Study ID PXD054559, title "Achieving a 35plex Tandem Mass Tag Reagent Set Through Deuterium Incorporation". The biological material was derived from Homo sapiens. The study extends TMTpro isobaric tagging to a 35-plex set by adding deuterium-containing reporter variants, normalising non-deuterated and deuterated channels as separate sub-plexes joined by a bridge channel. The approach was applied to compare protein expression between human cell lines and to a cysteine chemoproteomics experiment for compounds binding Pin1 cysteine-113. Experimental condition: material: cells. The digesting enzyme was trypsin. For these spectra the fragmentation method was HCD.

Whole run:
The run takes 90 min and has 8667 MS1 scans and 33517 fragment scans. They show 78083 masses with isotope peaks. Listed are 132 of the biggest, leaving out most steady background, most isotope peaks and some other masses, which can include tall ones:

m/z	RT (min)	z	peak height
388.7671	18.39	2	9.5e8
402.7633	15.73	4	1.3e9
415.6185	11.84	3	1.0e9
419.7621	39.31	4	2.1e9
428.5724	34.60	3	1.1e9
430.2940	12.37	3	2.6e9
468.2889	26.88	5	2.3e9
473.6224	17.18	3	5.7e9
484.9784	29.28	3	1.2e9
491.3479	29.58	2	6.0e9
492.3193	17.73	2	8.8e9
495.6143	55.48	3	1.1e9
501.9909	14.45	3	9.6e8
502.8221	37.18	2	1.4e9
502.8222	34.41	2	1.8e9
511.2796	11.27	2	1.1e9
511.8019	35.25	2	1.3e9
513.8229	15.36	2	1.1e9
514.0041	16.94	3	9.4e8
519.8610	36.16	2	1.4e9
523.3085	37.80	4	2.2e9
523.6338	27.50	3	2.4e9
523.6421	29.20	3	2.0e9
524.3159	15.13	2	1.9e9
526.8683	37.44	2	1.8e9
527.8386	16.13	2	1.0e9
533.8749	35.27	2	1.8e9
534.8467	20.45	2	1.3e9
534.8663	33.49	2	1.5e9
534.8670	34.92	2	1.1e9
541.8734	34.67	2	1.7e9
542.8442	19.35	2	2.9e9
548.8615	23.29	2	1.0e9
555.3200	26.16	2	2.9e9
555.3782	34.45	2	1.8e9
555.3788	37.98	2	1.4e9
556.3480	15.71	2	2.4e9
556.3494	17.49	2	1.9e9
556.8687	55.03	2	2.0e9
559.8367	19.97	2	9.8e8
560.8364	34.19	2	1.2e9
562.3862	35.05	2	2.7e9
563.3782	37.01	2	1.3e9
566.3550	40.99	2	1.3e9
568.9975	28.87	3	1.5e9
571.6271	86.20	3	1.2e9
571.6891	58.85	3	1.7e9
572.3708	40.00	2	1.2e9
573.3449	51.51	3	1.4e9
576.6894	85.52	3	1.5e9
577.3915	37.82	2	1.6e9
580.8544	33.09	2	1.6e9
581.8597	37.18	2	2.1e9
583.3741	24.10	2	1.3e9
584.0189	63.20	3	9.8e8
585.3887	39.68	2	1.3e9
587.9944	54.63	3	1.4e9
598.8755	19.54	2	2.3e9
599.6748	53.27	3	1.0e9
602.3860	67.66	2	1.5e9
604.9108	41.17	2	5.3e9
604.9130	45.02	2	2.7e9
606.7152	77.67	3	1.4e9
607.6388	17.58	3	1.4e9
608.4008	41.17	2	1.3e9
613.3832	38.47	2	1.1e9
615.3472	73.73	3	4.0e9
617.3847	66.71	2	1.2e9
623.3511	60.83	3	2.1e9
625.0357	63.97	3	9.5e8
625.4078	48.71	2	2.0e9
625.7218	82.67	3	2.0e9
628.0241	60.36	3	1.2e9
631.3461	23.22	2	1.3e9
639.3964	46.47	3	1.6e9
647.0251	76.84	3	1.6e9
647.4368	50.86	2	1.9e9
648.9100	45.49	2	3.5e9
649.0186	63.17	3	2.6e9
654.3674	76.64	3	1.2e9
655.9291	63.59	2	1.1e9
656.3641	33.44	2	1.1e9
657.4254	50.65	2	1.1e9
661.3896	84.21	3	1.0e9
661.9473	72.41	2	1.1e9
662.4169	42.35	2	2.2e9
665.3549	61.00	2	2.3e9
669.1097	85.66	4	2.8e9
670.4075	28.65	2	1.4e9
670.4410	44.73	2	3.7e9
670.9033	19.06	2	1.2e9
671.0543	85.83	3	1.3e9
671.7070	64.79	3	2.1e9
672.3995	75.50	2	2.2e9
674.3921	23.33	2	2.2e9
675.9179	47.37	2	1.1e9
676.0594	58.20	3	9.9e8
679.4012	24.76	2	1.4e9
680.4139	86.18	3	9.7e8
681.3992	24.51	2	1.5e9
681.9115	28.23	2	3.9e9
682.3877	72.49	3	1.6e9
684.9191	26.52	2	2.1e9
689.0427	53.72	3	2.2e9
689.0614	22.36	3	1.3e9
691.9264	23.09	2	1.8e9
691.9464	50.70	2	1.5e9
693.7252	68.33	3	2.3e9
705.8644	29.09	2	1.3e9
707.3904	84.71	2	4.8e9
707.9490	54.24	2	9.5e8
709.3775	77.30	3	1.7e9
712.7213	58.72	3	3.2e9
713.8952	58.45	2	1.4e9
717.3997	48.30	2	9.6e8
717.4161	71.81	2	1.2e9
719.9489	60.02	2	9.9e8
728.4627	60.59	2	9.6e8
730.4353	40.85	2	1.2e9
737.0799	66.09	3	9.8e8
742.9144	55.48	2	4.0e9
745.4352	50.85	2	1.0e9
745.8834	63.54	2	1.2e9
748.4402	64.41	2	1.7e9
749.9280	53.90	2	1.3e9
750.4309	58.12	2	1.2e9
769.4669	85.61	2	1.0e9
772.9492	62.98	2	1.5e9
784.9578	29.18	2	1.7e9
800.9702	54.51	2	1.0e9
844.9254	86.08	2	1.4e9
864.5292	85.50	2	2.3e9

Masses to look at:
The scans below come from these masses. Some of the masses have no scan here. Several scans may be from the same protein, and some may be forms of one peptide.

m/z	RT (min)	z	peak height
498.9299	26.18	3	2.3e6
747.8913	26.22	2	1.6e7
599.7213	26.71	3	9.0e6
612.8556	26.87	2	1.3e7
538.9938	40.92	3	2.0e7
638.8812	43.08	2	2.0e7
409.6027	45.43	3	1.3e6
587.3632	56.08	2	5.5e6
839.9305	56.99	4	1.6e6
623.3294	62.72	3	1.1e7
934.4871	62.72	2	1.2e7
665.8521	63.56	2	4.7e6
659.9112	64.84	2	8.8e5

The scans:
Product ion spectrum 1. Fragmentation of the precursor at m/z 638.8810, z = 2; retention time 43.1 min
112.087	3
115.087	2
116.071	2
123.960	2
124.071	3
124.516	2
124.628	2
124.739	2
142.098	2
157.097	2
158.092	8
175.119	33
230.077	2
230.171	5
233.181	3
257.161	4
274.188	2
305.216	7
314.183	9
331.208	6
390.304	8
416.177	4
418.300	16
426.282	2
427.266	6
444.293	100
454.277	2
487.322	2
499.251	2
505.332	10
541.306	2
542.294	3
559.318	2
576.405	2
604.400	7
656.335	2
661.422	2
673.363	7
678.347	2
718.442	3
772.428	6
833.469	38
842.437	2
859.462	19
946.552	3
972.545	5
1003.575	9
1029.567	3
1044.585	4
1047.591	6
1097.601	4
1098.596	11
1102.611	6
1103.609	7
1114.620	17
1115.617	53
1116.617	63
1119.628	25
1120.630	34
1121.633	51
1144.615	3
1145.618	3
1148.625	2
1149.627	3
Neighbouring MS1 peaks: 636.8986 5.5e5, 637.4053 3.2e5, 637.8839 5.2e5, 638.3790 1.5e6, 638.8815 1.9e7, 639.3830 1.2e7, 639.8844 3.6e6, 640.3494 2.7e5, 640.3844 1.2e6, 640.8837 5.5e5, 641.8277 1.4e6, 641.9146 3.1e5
Identified fragments: 112.087 imm(R-NH3), 157.097 internal VG, 158.092 y1-NH3, 175.119 y1, 230.077 internal GGD, 257.161 y2-NH3, 274.188 y2, 305.216 tag ion, 314.183 y3-NH3, 331.208 y3, 390.304 a1, 418.300 b1, 426.282 y4-H2O, 427.266 y4-NH3, 444.293 y4, 487.322 b2-H2O, 505.332 b2, 541.306 y5-H2O, 542.294 y5-NH3, 559.318 y5, 576.405 a3, 604.400 b3, 656.335 y7-NH3, 661.422 b4, 673.363 y7, 718.442 b5, 772.428 y8, 833.469 b6, 842.437 y9-NH3, 859.462 y9, 946.552 b7, 1003.575 b8
Likeliest peptide: [TMTpro]-LSVGGDIGVR (high, 99%)
From: eEF1A lysine and N-terminal methyltransferase (METTL13, Q8N6R0)

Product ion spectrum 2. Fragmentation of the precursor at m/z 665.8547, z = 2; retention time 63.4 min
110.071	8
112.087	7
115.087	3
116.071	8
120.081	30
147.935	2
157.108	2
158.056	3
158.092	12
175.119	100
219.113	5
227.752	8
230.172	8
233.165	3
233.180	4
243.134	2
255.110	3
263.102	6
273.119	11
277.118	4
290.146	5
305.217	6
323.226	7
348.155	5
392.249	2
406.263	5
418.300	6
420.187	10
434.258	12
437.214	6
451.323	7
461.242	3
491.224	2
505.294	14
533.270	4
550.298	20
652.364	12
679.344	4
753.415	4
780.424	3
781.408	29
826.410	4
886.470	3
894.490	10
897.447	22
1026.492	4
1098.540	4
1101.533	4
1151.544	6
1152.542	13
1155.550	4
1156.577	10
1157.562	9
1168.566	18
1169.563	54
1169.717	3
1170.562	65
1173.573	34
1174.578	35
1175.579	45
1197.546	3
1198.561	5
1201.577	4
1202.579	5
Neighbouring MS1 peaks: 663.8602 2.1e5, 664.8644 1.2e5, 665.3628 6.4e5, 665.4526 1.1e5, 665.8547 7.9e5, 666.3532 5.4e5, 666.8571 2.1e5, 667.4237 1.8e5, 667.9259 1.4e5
Identified fragments: 112.087 imm(R-NH3), 120.081 imm(F), 157.108 y1-H2O, 158.092 y1-NH3, 175.119 y1, 219.113 internal AF, 243.134 internal EL, 263.102 internal FD, 273.119 y2-NH3, 277.118 internal FE, 290.146 y2, 305.217 tag ion, 348.155 internal AFE, 406.263 a1, 420.187 y3-NH3, 434.258 b1, 437.214 y3, 461.242 internal AFEL, 505.294 b2, 533.270 y4-NH3, 550.298 y4, 652.364 b3, 679.344 y5, 753.415 a4, 781.408 b4, 826.410 y6, 894.490 b5, 897.447 y7, 1156.577 b7
Likeliest peptide: [TMTpro]-EAFELFDR (high, 99%)
From: Myosin light chain 6B (MYL6B, P14649)

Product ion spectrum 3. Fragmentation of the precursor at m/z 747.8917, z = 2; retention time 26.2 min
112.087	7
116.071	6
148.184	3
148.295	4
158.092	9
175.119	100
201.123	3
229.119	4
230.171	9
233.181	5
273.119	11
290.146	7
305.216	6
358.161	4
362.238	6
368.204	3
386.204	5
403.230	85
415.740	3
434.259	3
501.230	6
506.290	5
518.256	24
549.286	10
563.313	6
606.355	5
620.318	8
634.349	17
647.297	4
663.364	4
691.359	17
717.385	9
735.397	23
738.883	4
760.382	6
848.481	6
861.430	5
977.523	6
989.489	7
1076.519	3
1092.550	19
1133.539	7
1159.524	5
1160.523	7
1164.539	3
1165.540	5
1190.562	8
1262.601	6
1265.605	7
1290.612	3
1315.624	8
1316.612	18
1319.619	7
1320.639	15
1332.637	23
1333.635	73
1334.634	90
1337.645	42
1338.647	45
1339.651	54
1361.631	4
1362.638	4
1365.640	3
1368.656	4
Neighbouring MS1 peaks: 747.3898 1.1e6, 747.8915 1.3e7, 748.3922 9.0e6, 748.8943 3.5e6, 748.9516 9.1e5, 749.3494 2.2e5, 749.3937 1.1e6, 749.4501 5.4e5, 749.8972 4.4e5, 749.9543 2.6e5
Identified fragments: 112.087 imm(R-NH3), 158.092 y1-NH3, 175.119 y1, 201.123 internal DL-CO, 229.119 internal DL, 273.119 y2-NH3, 290.146 y2, 305.216 tag ion, 358.161 internal LED, 362.238 b1, 386.204 y3-NH3, 403.230 y3, 501.230 y4-NH3, 506.290 b3, 518.256 y4, 563.313 b4, 606.355 a5, 634.349 b5, 647.297 y5, 717.385 b6-H2O, 735.397 b6, 738.883 precursor-H2O(2+), 760.382 y6, 848.481 b7, 861.430 y7, 977.523 b8, 989.489 y9, 1076.519 y10, 1092.550 b9, 1133.539 y11
Likeliest peptide: [TMTpro]-GGSGATLEDLDR (high, 99%)
From: Isoform 8 of Breast cancer anti-estrogen resistance protein 1 (BCAR1, P56945-8) (or a close relative)

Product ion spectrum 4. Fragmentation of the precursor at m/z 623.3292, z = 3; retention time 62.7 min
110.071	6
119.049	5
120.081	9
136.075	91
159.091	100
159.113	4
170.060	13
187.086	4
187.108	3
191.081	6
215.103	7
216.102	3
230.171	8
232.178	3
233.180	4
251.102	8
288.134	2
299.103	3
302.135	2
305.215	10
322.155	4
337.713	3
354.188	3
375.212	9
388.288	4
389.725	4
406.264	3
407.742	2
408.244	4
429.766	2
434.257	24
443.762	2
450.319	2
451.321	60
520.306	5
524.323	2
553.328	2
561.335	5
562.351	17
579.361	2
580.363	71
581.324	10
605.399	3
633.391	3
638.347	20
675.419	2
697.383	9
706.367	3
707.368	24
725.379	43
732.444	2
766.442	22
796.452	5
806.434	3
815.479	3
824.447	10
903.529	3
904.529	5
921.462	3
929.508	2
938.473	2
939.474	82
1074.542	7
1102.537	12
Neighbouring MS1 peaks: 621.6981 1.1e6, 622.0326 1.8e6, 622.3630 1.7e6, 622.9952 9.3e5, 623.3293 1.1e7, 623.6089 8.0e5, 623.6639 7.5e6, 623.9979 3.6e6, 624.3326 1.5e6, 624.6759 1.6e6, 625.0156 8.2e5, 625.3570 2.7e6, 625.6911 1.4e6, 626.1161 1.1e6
Identified fragments: 120.081 imm(F), 136.075 imm(Y), 159.091 imm(W), 159.113 internal SV-CO, 187.108 internal SV, 215.103 internal VD, 302.135 internal SVD, 305.215 tag ion, 375.212 y3-NH3(2+), 406.264 a1, 434.257 b1, 451.321 y1, 553.328 a2, 562.351 y2-H2O, 580.363 y2, 581.324 b2, 638.347 b3, 697.383 a4, 707.368 b4-H2O, 725.379 b4, 766.442 y3, 796.452 a5, 806.434 b5-H2O, 824.447 b5, 921.462 b6-H2O, 929.508 y4, 939.474 b6, 1074.542 a7, 1102.537 b7
Likeliest peptide: [TMTpro]-EFGSVDYWEK[TMTpro] (high, 99%)
From: eEF1A lysine and N-terminal methyltransferase (METTL13, Q8N6R0)

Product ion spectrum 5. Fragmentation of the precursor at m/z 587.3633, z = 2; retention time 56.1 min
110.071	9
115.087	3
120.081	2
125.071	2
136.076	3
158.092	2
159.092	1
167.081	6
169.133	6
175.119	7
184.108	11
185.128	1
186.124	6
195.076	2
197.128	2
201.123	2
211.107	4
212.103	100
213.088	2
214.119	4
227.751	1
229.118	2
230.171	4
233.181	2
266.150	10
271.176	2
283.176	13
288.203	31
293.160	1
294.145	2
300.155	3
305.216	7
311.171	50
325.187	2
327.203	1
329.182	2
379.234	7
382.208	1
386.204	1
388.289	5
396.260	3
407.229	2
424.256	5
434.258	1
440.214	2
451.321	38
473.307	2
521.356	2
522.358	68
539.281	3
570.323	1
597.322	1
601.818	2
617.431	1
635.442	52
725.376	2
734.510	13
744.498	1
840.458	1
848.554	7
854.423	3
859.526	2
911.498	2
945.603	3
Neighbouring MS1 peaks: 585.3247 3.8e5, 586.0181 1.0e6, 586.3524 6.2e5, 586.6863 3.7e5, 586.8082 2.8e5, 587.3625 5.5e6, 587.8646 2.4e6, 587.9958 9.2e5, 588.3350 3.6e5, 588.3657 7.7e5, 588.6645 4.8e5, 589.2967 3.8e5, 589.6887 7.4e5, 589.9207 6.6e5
Identified fragments: 201.123 a2, 211.107 b2-H2O, 229.118 b2, 305.216 tag ion, 311.171 internal VPN, 327.203 internal NVL, 424.256 internal PNVL, 440.214 b4, 451.321 y1, 473.307 y6(2+), 522.358 y2, 539.281 b5, 617.431 y3-H2O, 635.442 y3, 734.510 y4, 848.554 y5, 945.603 y6
Likeliest peptide: [Acetyl]-SVPNVLAK[TMTpro] (high, 99%)
From: Isoform 8 of Breast cancer anti-estrogen resistance protein 1 (BCAR1, P56945-8)

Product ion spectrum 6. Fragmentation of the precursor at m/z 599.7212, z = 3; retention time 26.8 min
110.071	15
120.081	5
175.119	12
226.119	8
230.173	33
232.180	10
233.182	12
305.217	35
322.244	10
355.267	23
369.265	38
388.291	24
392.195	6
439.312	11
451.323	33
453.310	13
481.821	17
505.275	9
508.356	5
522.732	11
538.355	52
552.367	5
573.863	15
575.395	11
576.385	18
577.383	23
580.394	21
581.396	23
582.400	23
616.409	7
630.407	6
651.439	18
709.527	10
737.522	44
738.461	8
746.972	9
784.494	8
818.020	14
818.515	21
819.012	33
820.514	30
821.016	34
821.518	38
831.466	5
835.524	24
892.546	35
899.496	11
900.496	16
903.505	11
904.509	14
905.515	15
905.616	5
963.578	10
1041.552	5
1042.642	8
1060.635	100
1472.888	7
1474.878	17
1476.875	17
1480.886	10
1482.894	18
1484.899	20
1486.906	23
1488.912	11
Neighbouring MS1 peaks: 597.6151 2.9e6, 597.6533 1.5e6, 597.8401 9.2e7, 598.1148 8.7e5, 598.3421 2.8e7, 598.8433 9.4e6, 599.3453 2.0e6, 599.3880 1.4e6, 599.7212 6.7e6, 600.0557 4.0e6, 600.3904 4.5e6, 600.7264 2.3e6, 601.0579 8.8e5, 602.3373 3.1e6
Identified fragments: 226.119 internal PAG, 305.217 tag ion, 369.265 b1(2+), 451.323 y1, 453.310 b3(2+), 481.821 b4(2+), 538.355 y2, 573.863 b6(2+), 630.407 b7(2+), 651.439 y3, 709.527 a1, 737.522 b1, 835.524 y5, 892.546 y6, 905.616 b3, 963.578 y7, 1060.635 y8
Likeliest peptide: [TMTpro]-K[TMTpro]PAGPSISK[TMTpro] (high, 99%)
From: Myosin light chain 6B (MYL6B, P14649)

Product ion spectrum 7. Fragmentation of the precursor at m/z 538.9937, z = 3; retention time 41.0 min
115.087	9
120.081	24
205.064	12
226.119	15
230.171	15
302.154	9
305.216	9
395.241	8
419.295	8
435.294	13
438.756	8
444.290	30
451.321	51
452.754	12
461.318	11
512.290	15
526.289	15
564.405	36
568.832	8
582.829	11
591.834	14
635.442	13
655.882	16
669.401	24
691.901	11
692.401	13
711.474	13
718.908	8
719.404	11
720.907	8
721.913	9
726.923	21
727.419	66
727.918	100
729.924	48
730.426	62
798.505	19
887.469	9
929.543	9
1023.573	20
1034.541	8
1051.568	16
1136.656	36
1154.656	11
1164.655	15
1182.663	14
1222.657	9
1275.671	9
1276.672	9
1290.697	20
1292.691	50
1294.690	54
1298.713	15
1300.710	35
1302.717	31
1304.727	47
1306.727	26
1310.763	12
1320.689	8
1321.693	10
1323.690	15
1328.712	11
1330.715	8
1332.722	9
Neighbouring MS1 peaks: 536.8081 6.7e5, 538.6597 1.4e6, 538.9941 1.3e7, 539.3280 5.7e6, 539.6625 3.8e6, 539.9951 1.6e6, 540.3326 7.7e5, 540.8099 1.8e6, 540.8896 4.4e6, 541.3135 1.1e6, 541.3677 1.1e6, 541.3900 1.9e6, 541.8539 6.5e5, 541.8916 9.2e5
Identified fragments: 120.081 imm(F), 305.216 tag ion, 451.321 y1, 452.754 b5(2+), 461.318 b1, 526.289 b6(2+), 564.405 y2, 568.832 y7-H2O(2+), 582.829 b7(2+), 669.401 b3-NH3, 711.474 y3, 798.505 y4, 887.469 b5-NH3, 929.543 y5, 1023.573 a6, 1034.541 b6-NH3, 1051.568 b6, 1136.656 y7-H2O, 1154.656 y7, 1164.655 b7
Likeliest peptide: [TMTpro]-RPQMSFLK[TMTpro] (high, 99%)
From: eEF1A lysine and N-terminal methyltransferase (METTL13, Q8N6R0)

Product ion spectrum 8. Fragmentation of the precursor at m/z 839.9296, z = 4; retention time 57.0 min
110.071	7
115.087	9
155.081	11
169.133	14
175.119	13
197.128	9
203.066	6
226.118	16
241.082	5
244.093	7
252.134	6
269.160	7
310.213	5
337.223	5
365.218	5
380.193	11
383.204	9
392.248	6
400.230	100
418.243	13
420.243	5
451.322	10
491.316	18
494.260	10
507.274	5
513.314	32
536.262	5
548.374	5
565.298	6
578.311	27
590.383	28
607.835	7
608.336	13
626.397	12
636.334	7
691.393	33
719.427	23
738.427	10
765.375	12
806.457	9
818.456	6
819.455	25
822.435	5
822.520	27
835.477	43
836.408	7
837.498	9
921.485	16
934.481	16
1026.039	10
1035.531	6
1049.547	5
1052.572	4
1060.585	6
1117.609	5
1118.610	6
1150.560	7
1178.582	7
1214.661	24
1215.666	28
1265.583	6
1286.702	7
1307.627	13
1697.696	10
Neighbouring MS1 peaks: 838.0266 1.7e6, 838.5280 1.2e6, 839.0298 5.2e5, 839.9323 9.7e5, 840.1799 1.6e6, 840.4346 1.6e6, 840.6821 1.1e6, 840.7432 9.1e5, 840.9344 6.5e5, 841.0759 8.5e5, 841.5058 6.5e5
Identified fragments: 175.119 y1, 226.118 internal APG, 252.134 internal PPG, 365.218 internal PPGL, 380.193 internal PGPQ, 392.248 b1, 418.243 y7(2+), 491.316 b2, 494.260 internal PPGLE, 513.314 y4, 565.298 internal PPGLEA, 590.383 b3, 607.835 y11(2+), 719.427 b4, 738.427 y6, 806.457 b5, 818.456 y7-NH3, 835.477 y7, 921.485 b6, 1049.547 b7, 1060.585 y9, 1117.609 y10, 1118.610 y10 iso1, 1178.582 b8, 1214.661 y11, 1215.666 y11 iso1, 1307.627 b9
Likeliest peptide: [TMTpro]-SVVESDQEEPPGLEAAEAPGPQPPQPLQR (medium, 80%); or [TMTpro]-SVVESDQEEPPGLEAAEAPGPQPPQLPQR (very low, 20%)
From: Serine/threonine-protein kinase WNK2 (WNK2, Q9Y3S1), if the peptide is right
Probable second peptide in the scan: [TMTpro]-DSALQDTDDSDDDPVLIPGAR (3+, m/z 840.41): 400.230 y4, 507.274 b2, 578.311 b3, 626.397 y6, 691.393 b4, 819.455 b5, 822.520 y8, 934.481 b6, 1035.531 b7, 1052.572 y10, 1150.560 b8, 1265.583 b9, 1697.696 b13

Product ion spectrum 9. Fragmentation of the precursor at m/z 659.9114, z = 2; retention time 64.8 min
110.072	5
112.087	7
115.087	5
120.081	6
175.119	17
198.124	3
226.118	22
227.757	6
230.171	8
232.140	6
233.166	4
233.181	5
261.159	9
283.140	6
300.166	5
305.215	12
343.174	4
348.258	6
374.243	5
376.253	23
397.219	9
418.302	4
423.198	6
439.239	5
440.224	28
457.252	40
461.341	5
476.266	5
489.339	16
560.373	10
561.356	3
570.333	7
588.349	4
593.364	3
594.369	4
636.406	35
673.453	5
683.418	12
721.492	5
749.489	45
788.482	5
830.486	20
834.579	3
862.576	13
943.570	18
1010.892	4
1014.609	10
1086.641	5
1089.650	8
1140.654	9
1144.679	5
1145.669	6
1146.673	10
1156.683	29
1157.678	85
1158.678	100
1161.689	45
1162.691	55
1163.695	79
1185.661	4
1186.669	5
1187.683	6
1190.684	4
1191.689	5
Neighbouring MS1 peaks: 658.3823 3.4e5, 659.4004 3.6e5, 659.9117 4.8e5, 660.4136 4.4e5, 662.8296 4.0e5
Identified fragments: 112.087 imm(R-NH3), 120.081 imm(F), 175.119 y1, 232.140 y2, 283.140 internal PQG, 305.215 tag ion, 343.174 y3-NH3, 348.258 a1, 374.243 internal IFI, 376.253 b1, 439.239 y4-H2O, 440.224 y4-NH3, 457.252 y4, 461.341 a2, 489.339 b2, 570.333 y5, 636.406 b3, 683.418 y6, 721.492 a4, 749.489 b4, 830.486 y7, 834.579 a5, 862.576 b5, 943.570 y8
Likeliest peptide: [TMTpro]-AIFIIPQGR (high, 99%)
From: eEF1A lysine and N-terminal methyltransferase (METTL13, Q8N6R0)

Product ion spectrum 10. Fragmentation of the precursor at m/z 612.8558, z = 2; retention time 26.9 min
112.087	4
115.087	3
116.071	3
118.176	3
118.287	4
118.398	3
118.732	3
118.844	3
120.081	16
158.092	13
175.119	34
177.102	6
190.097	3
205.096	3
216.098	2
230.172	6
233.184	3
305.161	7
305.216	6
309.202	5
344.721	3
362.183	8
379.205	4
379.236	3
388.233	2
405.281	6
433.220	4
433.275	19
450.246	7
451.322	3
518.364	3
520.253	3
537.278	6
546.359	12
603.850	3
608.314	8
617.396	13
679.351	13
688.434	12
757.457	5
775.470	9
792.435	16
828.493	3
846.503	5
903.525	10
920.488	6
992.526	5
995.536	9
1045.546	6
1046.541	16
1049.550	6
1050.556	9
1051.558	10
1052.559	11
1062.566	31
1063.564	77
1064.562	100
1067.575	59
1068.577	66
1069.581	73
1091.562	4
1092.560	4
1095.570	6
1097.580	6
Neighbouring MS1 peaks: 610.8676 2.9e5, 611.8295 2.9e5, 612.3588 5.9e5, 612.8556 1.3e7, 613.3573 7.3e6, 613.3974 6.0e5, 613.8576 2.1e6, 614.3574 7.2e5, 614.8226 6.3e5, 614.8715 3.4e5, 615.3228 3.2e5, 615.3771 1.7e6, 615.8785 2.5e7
Identified fragments: 112.087 imm(R-NH3), 120.081 imm(F), 158.092 y1-NH3, 175.119 y1, 216.098 internal SAG, 305.161 y2-NH3, 305.216 tag ion, 362.183 y3-NH3, 379.205 y3, 405.281 a1, 433.220 y4-NH3, 433.275 b1, 450.246 y4, 518.364 a2, 520.253 y5-NH3, 537.278 y5, 546.359 b2, 603.850 precursor-H2O(2+), 608.314 y6, 617.396 b3, 679.351 y7, 688.434 b4, 757.457 b5-H2O, 775.470 b5, 792.435 y8, 828.493 b6-H2O, 846.503 b6, 903.525 b7
Likeliest peptide: [TMTpro]-QLAASAGFR (high, 99%)
From: eEF1A lysine and N-terminal methyltransferase (METTL13, Q8N6R0)

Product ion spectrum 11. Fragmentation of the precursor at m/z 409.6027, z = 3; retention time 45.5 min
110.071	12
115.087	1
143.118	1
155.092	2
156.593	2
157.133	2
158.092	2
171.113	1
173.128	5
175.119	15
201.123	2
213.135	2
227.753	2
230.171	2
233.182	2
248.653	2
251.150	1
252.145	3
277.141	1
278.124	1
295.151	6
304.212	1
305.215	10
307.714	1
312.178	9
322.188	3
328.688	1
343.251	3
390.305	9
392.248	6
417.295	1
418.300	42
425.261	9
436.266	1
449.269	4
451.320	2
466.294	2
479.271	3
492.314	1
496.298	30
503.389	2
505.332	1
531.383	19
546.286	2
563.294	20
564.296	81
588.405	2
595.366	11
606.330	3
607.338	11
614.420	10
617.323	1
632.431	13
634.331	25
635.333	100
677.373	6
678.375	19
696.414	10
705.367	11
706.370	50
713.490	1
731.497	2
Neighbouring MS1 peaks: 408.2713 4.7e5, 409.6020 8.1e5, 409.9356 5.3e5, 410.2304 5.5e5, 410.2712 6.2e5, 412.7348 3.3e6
Identified fragments: 110.071 imm(H), 156.593 y2(2+), 158.092 y1-NH3, 175.119 y1, 213.135 y3(2+), 248.653 y4(2+), 295.151 y2-NH3, 305.215 tag ion, 312.178 y2, 322.188 internal ALH, 390.305 a1, 418.300 b1, 425.261 y3, 479.271 y4-NH3, 496.298 y4, 503.389 a2, 531.383 b2, 595.366 y5, 614.420 b3-H2O, 632.431 b3, 696.414 y6, 713.490 b4-H2O, 731.497 b4
Likeliest peptide: [TMTpro]-LITVALHR (high, 99%)
From: eEF1A lysine and N-terminal methyltransferase (METTL13, Q8N6R0)

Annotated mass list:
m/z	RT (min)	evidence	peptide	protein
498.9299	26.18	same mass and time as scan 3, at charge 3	[TMTpro]-GGSGATLEDLDR	BCAR1 (or a close relative)
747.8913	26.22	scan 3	[TMTpro]-GGSGATLEDLDR	BCAR1 (or a close relative)
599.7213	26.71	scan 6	[TMTpro]-K[TMTpro]PAGPSISK[TMTpro]	MYL6B
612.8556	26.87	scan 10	[TMTpro]-QLAASAGFR	METTL13
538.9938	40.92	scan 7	[TMTpro]-RPQMSFLK[TMTpro]	METTL13
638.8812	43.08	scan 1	[TMTpro]-LSVGGDIGVR	METTL13
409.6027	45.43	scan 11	[TMTpro]-LITVALHR	METTL13
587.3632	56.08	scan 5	[Acetyl]-SVPNVLAK[TMTpro]	BCAR1
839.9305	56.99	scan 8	[TMTpro]-SVVESDQEEPPGLEAAEAPGPQPPQPLQR (uncertain)	WNK2, if the peptide is right
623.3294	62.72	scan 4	[TMTpro]-EFGSVDYWEK[TMTpro]	METTL13
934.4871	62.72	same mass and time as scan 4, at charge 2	[TMTpro]-EFGSVDYWEK[TMTpro]	METTL13
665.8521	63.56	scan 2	[TMTpro]-EAFELFDR	MYL6B
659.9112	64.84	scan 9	[TMTpro]-AIFIIPQGR	METTL13

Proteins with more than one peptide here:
- Scans 1, 4, 7, 9, 10 and 11: 6 peptides of eEF1A lysine and N-terminal methyltransferase (METTL13, Q8N6R0). These scans cover residues 10-19, 95-102, 301-309, 323-331, 333-340 and 375-384 of its 699 residues.
- Scans 2 and 6: 2 peptides of Myosin light chain 6B (MYL6B, P14649). These scans cover residues 11-19 and 71-78 of its 208 residues.
- Scans 3 and 5: 2 peptides of Isoform 8 of Breast cancer anti-estrogen resistance protein 1 (BCAR1, P56945-8). These scans cover residues 2-9 and 567-578 of its 870 residues. 1 of the peptides could also come from a close relative.